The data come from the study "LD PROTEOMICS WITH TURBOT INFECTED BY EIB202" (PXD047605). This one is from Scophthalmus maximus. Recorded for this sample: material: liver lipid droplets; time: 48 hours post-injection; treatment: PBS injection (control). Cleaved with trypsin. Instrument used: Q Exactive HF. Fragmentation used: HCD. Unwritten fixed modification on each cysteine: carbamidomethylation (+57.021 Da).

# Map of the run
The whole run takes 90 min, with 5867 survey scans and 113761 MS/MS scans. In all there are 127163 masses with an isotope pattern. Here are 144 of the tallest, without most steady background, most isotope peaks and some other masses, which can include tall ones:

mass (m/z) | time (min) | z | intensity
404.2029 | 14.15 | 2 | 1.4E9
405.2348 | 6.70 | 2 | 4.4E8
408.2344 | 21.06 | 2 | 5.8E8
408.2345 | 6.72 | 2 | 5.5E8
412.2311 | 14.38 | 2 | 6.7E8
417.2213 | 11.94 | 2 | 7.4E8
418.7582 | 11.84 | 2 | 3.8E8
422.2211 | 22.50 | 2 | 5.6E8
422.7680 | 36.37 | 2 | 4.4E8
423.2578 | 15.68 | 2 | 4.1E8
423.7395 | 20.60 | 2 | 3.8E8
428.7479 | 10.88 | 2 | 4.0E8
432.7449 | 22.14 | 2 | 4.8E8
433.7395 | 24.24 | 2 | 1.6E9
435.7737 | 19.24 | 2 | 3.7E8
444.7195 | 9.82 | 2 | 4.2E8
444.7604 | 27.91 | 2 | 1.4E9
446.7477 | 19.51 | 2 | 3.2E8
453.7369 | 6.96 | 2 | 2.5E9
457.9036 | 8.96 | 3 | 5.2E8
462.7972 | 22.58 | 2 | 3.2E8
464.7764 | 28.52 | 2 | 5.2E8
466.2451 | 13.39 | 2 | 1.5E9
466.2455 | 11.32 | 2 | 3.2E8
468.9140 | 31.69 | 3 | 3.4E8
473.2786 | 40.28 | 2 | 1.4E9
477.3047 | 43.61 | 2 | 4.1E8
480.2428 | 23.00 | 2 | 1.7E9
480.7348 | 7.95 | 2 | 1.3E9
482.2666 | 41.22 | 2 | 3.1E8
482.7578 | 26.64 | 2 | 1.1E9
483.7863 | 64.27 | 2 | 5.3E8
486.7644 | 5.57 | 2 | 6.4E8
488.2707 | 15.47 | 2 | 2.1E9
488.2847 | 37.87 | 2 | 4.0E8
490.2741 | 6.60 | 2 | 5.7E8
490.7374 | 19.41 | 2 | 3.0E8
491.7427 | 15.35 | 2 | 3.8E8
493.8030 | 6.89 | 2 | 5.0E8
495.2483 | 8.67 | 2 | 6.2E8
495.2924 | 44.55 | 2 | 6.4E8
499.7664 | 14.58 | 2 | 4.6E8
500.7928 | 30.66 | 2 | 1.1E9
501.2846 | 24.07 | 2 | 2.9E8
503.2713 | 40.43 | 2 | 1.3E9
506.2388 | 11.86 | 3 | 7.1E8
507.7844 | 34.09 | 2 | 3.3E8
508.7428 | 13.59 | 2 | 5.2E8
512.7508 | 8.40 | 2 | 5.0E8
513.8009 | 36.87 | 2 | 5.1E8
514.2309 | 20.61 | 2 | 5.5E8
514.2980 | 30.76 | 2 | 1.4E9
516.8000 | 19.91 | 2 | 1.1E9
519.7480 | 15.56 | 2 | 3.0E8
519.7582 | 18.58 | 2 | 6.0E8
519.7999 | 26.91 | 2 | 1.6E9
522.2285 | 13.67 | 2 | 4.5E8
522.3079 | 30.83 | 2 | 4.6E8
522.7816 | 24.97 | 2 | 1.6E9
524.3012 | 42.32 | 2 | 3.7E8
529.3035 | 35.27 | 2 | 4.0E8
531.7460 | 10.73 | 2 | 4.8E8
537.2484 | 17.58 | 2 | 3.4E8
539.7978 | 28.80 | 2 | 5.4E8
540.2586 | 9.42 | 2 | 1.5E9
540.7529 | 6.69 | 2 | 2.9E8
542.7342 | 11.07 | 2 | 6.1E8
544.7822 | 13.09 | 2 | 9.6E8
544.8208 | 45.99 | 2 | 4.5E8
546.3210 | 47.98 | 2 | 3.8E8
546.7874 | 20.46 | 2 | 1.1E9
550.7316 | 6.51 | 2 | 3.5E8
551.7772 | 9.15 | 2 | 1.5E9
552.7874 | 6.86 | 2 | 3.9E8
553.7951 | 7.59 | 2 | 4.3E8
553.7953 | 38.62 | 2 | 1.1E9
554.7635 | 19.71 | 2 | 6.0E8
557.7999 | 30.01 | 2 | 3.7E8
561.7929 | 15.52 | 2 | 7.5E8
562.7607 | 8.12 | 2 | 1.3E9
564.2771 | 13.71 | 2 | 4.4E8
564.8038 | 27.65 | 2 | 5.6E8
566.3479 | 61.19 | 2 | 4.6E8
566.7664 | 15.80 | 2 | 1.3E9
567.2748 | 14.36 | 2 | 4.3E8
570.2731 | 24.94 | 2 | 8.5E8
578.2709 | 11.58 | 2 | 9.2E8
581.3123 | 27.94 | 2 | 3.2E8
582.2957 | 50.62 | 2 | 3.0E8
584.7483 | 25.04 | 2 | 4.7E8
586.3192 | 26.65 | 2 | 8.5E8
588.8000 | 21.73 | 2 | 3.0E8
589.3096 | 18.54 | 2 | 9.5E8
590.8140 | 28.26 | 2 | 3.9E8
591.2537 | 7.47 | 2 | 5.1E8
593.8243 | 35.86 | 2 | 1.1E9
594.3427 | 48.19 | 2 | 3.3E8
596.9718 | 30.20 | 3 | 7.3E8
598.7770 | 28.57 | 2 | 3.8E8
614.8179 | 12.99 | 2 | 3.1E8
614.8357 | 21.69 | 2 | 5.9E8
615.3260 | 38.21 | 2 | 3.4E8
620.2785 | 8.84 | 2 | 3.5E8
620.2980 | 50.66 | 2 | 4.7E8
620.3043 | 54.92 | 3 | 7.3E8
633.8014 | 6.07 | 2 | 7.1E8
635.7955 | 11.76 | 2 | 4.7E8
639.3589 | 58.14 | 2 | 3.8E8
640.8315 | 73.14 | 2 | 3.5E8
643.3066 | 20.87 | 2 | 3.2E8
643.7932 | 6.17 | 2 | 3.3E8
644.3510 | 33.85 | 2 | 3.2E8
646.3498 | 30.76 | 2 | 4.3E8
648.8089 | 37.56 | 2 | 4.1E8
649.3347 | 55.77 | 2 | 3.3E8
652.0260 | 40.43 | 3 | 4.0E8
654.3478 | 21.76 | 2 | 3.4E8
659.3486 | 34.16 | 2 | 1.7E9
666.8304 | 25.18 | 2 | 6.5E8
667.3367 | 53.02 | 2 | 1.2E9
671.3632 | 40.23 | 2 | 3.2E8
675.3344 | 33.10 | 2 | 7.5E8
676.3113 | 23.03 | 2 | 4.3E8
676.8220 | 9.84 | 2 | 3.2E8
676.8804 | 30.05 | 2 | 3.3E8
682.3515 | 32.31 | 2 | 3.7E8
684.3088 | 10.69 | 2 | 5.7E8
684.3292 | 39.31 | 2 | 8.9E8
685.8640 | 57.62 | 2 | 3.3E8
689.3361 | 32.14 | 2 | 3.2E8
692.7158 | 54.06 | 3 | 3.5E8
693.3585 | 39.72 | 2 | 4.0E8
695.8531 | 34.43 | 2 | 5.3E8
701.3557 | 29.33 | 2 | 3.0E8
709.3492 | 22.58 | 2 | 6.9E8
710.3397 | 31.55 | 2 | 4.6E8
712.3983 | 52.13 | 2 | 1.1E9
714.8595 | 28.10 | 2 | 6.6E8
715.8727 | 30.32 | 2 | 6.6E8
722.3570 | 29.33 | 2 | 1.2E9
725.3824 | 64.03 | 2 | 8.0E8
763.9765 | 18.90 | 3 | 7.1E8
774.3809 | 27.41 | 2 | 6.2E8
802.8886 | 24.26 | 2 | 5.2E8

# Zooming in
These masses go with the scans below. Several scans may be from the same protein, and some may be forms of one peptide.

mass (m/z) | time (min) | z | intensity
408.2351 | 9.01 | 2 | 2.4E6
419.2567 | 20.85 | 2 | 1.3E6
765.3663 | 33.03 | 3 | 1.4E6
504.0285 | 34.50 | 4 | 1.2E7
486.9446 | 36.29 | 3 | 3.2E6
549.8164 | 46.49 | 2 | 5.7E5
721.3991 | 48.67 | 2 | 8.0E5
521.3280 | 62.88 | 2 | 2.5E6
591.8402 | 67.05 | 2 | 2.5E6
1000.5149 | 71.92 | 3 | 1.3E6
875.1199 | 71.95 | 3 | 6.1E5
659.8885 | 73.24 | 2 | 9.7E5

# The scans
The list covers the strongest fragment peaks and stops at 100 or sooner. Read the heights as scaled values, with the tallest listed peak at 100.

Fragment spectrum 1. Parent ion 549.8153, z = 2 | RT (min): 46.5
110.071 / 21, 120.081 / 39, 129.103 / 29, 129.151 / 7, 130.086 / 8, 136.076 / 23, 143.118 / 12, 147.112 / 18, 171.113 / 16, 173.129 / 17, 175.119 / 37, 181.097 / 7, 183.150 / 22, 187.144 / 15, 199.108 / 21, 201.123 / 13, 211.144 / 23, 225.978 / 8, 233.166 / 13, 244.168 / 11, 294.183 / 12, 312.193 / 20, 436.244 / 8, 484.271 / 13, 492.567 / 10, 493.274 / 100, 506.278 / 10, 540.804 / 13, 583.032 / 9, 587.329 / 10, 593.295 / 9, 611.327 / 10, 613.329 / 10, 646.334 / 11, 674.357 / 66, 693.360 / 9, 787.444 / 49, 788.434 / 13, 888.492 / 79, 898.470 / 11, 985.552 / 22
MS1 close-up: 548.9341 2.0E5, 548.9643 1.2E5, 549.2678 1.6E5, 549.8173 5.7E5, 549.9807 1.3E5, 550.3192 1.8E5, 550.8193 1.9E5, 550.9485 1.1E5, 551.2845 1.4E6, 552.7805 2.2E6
Best hit: no reliable match

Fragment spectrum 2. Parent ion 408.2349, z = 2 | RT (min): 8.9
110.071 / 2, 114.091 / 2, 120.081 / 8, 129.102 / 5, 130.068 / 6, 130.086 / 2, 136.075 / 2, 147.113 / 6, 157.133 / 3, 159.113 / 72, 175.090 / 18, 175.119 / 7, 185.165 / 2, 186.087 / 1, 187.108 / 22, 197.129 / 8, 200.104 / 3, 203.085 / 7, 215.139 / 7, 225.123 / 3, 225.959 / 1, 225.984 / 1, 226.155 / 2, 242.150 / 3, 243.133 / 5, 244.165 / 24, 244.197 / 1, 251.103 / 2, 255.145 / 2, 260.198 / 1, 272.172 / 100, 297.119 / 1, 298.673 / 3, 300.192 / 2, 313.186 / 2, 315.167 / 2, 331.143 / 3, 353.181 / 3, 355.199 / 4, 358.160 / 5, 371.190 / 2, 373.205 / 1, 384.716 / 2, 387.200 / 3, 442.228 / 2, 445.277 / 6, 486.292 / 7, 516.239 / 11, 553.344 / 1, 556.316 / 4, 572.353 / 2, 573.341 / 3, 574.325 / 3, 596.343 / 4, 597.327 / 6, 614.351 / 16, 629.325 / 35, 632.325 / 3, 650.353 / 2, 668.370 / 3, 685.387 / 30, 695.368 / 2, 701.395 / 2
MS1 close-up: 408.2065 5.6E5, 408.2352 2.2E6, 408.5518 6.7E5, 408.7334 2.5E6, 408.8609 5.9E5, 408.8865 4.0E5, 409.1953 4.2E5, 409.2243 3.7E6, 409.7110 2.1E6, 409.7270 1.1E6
Best hit: ELQGQIK (possible)
Annotated peaks: 215.139: a2, 147.113: y1, 445.277: y4, 129.102: y1-H2O, 243.133: b2, 556.316: y5-NH3, 573.341: y5, 353.181: b3-H2O, 225.123: b2-H2O, 130.086: y1-NH3, 371.190: b3, 260.198: y2

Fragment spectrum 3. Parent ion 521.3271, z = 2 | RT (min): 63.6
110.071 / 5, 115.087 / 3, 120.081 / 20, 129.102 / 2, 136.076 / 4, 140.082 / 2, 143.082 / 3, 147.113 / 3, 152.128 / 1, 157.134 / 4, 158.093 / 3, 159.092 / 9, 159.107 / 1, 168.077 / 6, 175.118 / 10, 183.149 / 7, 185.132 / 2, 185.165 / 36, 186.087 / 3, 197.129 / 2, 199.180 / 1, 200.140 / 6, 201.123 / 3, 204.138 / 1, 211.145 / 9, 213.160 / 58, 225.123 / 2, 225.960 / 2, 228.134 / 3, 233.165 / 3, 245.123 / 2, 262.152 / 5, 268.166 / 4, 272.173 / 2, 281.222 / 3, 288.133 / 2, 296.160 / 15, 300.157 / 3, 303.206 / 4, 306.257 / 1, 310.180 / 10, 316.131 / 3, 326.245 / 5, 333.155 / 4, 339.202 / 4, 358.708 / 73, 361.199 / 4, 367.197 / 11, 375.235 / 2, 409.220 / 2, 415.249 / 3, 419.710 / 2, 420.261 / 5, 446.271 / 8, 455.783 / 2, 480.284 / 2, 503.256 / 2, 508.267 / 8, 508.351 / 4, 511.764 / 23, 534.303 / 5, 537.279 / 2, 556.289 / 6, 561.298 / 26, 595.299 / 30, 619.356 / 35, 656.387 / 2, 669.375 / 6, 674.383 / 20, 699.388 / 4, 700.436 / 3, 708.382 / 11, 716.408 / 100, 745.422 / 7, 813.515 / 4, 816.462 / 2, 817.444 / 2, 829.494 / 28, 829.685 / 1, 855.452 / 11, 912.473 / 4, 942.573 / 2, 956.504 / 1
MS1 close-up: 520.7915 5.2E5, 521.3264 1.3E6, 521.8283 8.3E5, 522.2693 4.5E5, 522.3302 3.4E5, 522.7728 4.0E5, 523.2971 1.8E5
Best hit: VLLPPLSFR (probable)
Annotated peaks: 716.408: y6, 358.708: y6++, 213.160: b2, 185.165: a2, 619.356: y5, 829.494: y7, 120.081: imm(F), 175.118: y1, 310.180: y5++, 211.145: internal LP, 183.149: internal LP-CO, 326.245: b3, 699.388: y6-NH3, 201.123: internal LS, 158.093: y1-NH3, 415.249: y7++, 409.220: y3, 942.573: y8
Looks chimeric with: STWISFFR (2+, m/z 522.27): 556.289: y4, 669.375: y5, 855.452: y6, 956.504: y7

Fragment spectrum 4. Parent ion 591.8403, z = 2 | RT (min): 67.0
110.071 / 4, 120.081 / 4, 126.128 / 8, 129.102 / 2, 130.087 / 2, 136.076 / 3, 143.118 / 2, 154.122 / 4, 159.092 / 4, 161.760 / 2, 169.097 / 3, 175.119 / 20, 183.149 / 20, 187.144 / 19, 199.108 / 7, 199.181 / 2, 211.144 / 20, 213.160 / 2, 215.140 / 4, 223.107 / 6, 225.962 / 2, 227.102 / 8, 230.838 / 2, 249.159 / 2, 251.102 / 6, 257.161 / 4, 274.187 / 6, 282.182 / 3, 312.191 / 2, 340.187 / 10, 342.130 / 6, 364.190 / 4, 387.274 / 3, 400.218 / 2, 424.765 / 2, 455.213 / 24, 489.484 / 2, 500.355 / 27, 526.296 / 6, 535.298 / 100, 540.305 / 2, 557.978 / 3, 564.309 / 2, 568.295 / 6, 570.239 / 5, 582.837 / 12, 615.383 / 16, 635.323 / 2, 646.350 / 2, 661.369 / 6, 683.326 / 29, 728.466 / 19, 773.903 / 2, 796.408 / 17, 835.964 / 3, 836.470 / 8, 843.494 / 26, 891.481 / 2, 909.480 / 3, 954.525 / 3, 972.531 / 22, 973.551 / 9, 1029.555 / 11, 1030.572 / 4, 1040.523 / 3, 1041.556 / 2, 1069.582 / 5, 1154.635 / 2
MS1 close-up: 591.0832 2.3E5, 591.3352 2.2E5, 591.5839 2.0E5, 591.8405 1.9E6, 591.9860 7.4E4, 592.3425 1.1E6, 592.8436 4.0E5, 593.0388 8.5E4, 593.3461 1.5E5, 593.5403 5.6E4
Best hit: unidentified

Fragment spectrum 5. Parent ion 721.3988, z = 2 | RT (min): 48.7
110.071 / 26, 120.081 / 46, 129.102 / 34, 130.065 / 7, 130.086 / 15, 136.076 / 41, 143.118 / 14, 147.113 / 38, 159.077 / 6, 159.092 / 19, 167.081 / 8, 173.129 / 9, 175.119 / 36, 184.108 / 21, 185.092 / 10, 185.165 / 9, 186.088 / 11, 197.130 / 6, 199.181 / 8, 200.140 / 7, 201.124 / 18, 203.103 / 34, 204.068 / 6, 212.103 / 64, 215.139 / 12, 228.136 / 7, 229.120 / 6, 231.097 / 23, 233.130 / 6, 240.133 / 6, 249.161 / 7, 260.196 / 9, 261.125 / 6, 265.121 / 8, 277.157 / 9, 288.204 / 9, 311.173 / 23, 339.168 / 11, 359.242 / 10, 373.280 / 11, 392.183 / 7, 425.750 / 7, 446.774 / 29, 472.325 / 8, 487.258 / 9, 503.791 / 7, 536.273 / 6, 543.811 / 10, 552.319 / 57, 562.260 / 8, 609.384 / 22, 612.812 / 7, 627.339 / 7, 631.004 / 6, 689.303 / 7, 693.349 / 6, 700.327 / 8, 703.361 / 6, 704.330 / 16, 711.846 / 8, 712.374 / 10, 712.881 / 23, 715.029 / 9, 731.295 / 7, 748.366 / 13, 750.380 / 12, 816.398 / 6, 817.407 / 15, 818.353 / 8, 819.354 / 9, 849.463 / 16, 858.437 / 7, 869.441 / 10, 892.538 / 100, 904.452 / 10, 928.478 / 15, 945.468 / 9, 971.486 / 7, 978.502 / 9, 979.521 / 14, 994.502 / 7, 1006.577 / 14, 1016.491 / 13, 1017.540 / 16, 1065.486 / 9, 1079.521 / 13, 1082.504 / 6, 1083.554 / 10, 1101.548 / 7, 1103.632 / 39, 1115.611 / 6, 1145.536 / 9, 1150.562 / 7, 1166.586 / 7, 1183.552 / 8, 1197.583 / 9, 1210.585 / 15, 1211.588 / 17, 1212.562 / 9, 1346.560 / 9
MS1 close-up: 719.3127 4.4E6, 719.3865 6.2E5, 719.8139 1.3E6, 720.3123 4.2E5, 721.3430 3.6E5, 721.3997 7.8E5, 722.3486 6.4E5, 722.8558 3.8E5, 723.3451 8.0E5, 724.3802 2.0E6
Best hit: [Gln->pyro-Glu]-QGGLPNPSVHLALR (confident)
Annotated peaks: 892.538: y8, 552.319: y10++, 1103.632: y10, 175.119: y1, 446.774: y8++, 110.071: imm(H), 311.173: a4, 712.881: precursor-NH3++, 609.384: y5, 1006.577: y9, 339.168: b4, 1083.554: b11, 359.242: y3, 543.811: y10-NH3++, 288.204: y2, 472.325: y4, 228.136: internal GGL, 503.791: y9++, 816.398: b9-NH3

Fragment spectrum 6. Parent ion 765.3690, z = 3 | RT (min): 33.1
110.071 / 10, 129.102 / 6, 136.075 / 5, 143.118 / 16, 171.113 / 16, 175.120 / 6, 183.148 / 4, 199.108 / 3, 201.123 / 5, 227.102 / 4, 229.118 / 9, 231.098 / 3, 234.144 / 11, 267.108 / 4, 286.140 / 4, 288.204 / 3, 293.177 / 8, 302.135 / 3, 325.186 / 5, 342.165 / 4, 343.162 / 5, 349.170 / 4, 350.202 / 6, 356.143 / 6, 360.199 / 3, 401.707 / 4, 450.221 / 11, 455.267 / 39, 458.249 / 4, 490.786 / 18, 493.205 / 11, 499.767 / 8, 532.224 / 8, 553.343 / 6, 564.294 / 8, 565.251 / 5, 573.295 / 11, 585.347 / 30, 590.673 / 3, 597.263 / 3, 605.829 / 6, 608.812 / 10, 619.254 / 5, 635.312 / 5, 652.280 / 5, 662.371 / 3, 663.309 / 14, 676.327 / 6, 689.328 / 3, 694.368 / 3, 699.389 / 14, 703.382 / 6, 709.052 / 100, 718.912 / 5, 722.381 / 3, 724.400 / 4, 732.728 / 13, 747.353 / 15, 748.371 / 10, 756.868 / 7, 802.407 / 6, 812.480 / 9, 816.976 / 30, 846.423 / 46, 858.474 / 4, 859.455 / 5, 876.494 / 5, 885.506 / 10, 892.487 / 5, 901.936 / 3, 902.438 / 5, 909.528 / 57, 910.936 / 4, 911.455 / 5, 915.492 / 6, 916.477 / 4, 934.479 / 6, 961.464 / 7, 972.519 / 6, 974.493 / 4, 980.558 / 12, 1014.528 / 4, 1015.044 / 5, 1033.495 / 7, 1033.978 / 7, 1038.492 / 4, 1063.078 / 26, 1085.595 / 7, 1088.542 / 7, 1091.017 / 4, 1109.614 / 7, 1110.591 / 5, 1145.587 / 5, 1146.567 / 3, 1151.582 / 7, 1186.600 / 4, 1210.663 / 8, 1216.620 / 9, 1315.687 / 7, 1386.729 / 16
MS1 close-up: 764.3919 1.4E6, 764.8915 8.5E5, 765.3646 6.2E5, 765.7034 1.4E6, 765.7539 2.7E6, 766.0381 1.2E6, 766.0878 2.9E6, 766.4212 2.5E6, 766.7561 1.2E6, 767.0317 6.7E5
Best hit: LDGSTEPSNEILEQGSHDRPL (likely)
Annotated peaks: 846.423: y15++, 110.071: imm(H), 229.118: b2, 1033.495: y19++, 961.464: y17++, 1151.582: y10, 201.123: a2, 902.438: y16-NH3++, 1038.492: y9, 1091.017: y20++, 910.936: y16++, 286.140: b3, 689.328: y19+++, 901.936: y16-H2O++

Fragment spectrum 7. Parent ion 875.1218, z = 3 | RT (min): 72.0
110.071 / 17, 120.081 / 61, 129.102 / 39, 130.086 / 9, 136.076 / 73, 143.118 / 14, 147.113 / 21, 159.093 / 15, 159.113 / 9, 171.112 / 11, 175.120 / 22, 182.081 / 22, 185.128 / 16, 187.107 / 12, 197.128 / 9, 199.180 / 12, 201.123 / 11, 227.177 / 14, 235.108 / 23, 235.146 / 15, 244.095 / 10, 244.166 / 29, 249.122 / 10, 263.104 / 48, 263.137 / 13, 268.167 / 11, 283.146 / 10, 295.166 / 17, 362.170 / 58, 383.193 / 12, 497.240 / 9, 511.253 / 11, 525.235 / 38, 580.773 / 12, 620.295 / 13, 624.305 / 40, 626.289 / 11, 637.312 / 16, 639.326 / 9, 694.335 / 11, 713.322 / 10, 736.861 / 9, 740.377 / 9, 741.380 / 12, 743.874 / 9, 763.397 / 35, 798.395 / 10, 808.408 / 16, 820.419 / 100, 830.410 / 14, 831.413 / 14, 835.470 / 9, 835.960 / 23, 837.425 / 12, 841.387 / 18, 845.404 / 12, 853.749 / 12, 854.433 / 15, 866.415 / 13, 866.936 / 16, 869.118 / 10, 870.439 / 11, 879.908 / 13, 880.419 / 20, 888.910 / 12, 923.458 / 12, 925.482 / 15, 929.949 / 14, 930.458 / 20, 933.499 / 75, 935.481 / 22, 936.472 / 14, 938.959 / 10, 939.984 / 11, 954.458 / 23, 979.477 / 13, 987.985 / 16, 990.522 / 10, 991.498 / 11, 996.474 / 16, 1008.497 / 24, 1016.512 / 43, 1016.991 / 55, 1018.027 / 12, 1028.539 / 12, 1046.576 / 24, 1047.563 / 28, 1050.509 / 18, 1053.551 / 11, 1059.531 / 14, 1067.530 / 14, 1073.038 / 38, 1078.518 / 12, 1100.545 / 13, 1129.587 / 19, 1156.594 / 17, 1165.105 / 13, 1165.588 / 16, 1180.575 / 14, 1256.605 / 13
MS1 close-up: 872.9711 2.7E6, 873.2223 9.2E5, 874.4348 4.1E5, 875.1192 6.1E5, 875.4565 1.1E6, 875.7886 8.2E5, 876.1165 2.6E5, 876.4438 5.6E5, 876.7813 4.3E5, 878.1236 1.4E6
Best hit: THLHNDLQNSLSNSQSVVGLLALY (probable)
Annotated peaks: 136.076: imm(Y), 1016.512: b19++, 1073.038: b20++, 182.081: y1, 930.458: b17-NH3++ isotope, 880.419: b16-NH3++, 1129.587: b21++, 1156.594: b22-NH3++, 110.071: imm(H), 295.166: y2, 637.312: b11++, 987.985: b18++, 929.949: b17-NH3++, 831.413: b7, 1256.605: b11-NH3, 879.908: b16-H2O++, 979.477: b18-NH3++, 1165.105: b22++, 580.773: b10++, 845.404: b15++, 888.910: b16++, 869.118: precursor-H2O+++

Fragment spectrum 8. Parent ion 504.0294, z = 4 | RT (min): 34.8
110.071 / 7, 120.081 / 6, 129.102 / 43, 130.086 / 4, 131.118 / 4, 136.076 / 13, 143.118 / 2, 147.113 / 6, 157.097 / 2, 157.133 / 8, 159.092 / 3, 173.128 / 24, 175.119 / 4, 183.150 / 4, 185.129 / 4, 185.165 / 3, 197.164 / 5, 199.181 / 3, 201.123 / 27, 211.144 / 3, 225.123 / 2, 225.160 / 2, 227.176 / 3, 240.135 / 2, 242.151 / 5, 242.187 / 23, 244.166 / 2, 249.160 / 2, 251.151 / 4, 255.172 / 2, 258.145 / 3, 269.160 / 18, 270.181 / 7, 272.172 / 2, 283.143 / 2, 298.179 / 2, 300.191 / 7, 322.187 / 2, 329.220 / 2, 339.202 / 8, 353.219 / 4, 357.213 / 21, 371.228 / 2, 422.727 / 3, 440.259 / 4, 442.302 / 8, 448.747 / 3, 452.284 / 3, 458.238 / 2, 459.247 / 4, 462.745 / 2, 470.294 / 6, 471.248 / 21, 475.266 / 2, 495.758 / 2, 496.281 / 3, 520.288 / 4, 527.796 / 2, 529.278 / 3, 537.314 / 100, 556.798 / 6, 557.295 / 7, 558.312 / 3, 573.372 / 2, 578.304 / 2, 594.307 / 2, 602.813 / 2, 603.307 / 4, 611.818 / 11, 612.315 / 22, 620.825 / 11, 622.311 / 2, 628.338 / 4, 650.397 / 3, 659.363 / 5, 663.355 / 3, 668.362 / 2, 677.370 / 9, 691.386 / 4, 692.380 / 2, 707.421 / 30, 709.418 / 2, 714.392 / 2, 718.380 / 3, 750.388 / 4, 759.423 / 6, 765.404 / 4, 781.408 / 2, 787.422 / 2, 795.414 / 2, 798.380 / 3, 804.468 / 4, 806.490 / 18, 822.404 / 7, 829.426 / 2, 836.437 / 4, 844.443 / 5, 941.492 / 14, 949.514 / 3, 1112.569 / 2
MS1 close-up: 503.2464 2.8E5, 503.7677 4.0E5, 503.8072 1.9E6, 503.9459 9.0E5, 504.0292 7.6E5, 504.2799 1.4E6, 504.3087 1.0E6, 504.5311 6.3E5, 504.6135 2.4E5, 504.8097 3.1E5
Best hit: none found

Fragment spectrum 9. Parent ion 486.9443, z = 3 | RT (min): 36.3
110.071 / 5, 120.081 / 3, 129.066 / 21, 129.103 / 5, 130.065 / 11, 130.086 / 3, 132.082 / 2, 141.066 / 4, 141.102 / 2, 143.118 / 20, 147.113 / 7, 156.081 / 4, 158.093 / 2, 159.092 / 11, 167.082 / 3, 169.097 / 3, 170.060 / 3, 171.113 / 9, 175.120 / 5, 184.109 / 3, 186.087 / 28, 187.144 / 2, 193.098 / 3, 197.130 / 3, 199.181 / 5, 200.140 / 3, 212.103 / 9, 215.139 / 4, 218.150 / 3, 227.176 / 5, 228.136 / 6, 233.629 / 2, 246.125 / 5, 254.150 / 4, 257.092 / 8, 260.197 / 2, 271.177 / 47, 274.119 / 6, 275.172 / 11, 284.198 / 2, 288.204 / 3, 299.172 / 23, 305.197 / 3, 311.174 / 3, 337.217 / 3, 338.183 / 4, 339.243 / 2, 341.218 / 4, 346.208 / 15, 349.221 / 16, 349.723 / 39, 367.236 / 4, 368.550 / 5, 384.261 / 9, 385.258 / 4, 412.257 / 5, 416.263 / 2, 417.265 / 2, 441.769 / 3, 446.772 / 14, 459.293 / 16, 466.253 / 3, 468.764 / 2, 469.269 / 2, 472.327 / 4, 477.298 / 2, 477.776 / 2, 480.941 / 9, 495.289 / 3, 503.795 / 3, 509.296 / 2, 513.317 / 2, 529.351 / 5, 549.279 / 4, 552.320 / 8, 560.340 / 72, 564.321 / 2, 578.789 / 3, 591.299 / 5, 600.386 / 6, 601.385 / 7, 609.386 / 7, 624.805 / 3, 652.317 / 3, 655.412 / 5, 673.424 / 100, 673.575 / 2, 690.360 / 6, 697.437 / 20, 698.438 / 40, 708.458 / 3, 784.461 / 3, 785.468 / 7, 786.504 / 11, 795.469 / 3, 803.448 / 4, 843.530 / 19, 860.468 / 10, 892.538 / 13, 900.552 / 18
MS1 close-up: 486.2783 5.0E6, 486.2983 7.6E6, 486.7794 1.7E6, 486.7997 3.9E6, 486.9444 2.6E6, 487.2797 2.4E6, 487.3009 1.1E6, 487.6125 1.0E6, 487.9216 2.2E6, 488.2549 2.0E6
Against scan 5, this peptide measures about 17.03 Da heavier. The peaks in common include that scan's y1, y2, y4, y5, y8, y8++, y9++ and y10++.
Best hit: QGGLPNPSVHLALR (confident)
Annotated peaks: 271.177: y2-NH3, 186.087: b2, 446.772: y8++, 892.538: y8, 480.941: precursor-H2O+++, 552.320: y10++, 609.386: y5, 110.071: imm(H), 175.120: y1, 549.279: b6-H2O, 472.327: y4, 338.183: b4-H2O, 503.795: y9++, 708.458: y6, 495.289: y9-NH3++, 288.204: y2, 305.197: y5++, 158.093: a2
Looks chimeric with: AGGLLTLAGAK (2+, m/z 486.30): 129.066: b2, 147.113: y1, 218.150: y2, 275.172: y3, 299.172: b4, 346.208: y4, 412.257: b5, 459.293: y5, 560.340: y6, 673.424: y7, 843.530: y9, 900.552: y10

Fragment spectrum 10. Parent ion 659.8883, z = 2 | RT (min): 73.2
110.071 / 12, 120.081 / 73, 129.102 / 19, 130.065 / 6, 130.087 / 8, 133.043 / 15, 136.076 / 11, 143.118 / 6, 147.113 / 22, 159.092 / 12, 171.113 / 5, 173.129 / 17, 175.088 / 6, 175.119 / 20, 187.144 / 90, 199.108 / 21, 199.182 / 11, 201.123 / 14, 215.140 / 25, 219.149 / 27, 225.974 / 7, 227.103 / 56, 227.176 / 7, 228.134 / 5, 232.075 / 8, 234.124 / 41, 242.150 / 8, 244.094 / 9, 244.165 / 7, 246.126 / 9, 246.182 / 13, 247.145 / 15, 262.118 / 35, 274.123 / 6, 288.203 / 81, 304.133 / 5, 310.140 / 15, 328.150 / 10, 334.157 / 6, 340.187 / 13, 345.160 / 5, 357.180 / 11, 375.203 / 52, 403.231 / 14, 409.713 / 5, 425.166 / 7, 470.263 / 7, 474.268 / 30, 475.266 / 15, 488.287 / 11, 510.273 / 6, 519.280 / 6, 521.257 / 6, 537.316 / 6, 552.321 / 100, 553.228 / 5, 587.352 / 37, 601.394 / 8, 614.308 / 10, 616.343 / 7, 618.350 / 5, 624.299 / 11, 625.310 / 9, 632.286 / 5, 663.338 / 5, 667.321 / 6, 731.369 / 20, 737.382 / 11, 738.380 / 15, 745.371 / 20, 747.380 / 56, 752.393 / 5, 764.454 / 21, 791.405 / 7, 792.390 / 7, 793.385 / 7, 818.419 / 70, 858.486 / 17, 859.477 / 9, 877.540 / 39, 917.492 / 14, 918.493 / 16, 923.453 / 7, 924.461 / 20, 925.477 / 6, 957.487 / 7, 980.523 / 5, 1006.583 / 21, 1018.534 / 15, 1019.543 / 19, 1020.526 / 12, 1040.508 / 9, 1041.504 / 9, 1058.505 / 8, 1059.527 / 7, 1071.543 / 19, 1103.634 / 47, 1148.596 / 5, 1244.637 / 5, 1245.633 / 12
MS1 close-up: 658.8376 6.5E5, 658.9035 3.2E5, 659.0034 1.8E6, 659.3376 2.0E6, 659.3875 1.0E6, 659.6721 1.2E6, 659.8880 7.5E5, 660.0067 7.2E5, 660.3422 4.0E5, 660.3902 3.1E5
Best hit: TLPELYELIVK via the M+1 peak (confident)
Annotated peaks: 552.321: y9++, 187.144: a2, 1103.634: y9, 877.540: y7, 215.140: b2, 147.113: y1, 1006.583: y8, 764.454: y6, 129.102: y1-H2O, 340.187: internal LPE, 246.182: y2, 136.076: imm(Y), 130.087: y1-NH3, 601.394: y5, 519.280: internal LYEL

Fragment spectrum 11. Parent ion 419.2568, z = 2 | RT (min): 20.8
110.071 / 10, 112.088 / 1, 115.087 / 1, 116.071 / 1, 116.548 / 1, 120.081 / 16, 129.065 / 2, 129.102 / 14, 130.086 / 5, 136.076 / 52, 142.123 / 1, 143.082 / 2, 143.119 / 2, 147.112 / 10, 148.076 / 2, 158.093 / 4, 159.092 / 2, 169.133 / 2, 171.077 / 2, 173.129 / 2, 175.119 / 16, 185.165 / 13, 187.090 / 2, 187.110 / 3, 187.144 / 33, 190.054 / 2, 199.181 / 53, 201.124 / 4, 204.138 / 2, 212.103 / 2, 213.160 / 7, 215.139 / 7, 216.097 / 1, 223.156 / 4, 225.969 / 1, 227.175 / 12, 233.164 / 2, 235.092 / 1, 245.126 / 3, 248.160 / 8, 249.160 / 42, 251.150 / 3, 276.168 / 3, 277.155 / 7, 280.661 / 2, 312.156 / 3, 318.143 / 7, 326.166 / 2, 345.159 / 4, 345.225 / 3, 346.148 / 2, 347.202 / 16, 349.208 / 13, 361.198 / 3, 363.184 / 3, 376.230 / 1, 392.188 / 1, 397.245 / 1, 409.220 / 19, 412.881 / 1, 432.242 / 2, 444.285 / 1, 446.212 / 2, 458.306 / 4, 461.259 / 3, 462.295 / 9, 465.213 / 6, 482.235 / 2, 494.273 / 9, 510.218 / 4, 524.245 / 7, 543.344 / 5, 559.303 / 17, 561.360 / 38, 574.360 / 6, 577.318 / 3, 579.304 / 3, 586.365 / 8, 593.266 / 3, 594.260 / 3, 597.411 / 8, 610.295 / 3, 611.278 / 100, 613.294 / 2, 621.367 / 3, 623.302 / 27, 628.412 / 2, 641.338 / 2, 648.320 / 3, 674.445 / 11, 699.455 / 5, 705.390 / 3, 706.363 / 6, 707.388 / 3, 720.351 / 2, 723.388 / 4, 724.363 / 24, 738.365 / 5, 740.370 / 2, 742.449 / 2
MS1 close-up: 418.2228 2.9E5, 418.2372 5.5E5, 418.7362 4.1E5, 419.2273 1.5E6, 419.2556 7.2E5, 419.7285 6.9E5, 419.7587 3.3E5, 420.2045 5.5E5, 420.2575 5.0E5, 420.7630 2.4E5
Best hit: YIVLTTK (confident)
Annotated peaks: 136.076: imm(Y), 249.160: a2, 561.360: y5, 129.102: y1-H2O, 349.208: y3, 674.445: y6, 147.112: y1, 462.295: y4, 248.160: y2, 277.155: b2, 130.086: y1-NH3, 543.344: y5-H2O, 444.285: y4-H2O
Looks chimeric with: LLSDFSR (2+, m/z 419.23): 175.119: y1, 227.175: b2, 409.220: y3, 524.245: y4, 611.278: y5, 724.363: y6

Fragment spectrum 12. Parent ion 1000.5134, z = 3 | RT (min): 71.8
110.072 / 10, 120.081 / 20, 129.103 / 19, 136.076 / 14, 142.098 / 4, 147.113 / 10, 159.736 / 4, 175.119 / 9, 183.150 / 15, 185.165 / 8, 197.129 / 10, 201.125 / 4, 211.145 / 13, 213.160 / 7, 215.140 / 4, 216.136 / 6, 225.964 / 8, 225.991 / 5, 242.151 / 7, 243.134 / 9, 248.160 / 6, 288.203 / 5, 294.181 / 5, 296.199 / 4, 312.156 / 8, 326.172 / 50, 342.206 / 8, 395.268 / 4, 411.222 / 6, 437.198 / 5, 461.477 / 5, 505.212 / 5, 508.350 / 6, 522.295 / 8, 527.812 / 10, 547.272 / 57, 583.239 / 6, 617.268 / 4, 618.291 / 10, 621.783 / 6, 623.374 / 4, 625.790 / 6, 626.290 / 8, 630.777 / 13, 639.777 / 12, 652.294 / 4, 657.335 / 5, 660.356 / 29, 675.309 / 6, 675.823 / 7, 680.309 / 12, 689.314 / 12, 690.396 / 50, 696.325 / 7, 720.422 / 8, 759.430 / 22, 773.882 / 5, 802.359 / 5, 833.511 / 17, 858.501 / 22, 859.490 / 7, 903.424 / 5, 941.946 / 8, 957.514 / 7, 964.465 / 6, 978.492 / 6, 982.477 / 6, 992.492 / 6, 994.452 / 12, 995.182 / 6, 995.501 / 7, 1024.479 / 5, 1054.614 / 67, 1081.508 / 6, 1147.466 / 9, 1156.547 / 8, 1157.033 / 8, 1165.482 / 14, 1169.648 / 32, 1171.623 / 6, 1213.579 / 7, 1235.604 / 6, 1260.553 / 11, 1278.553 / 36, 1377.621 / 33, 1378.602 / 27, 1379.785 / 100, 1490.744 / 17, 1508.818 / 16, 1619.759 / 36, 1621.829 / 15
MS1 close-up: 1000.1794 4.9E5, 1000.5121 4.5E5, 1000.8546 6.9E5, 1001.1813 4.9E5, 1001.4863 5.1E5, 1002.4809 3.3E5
Best hit: SKECLSEDDTLVLEPIDPVVVLPSDTK via the M+1 peak (confident)
Annotated peaks: 1379.785: y13, 1054.614: y10, 547.272: y5, 326.172: internal PID, 690.396: y13++, 1278.553: b11, 1619.759: b14, 1377.621: b12, 1169.648: y11, 660.356: y6, 858.501: y8, 759.430: y7, 129.103: y1-H2O, 1508.818: y14, 183.150: internal PI-CO, 1165.482: b10, 630.777: b11-H2O++, 211.145: internal PI, 680.309: b12-H2O++, 639.777: b11++, 689.314: b12++, 1260.553: b11-H2O, 618.291: b5, 527.812: y10++, 197.129: internal PV, 147.113: y1, 243.134: internal LE, 1147.466: b10-H2O, 185.165: internal LV-CO, 312.156: internal DPV, 522.295: internal PIDPV, 342.206: internal VLE, 213.160: internal LV, 216.136: b2, 964.465: b17-NH3++, 583.239: b10++, 411.222: internal DPVV, 248.160: y2, 508.350: internal PVVVL, 505.212: b4, 215.140: internal TL, 296.199: internal PVV, 395.268: internal PVVV, 201.125: internal LS

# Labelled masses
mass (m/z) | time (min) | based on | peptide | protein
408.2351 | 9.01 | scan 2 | ELQGQIK (only a guess) | Keratin 8 (A0A8D2ZVV4) (or a close relative), if the peptide is right
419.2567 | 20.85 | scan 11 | YIVLTTK | alpha-L-fucosidase (A0A2U9CHS1)
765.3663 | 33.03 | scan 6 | LDGSTEPSNEILEQGSHDRPL (uncertain) | WIPI2, if the peptide is right
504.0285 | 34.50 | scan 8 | unlabelled | -
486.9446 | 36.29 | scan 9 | QGGLPNPSVHLALR | Transcobalamin-like C-terminal domain-containing protein (A0A6A4SS69)
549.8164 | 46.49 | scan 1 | unlabelled | -
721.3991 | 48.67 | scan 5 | [Gln->pyro-Glu]-QGGLPNPSVHLALR | Transcobalamin-like C-terminal domain-containing protein (A0A6A4SS69)
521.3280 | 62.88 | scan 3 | VLLPPLSFR | alpha-L-fucosidase (A0A2U9CHS1)
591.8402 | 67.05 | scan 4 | unlabelled | -
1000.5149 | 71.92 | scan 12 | SKECLSEDDTLVLEPIDPVVVLPSDTK via the M+1 peak | Transcobalamin-like C-terminal domain-containing protein (A0A6A4SS69)
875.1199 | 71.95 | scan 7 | THLHNDLQNSLSNSQSVVGLLALY | Transcobalamin-like C-terminal domain-containing protein (A0A6A4SS69)
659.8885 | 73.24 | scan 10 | TLPELYELIVK via the M+1 peak | alpha-L-fucosidase (A0A2U9CHS1)

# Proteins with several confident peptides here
- Scans 3, 10 and 11: 3 peptides of alpha-L-fucosidase (SMAX5B_009040, A0A2U9CHS1). These scans cover residues 117-123, 198-208 and 431-439 of its 2774 residues.
- Scans 5, 7, 9 and 12: 3 peptides of Transcobalamin-like C-terminal domain-containing protein (F2P81_013937, A0A6A4SS69). These scans cover residues 78-91, 110-133 and 334-360 of its 461 residues.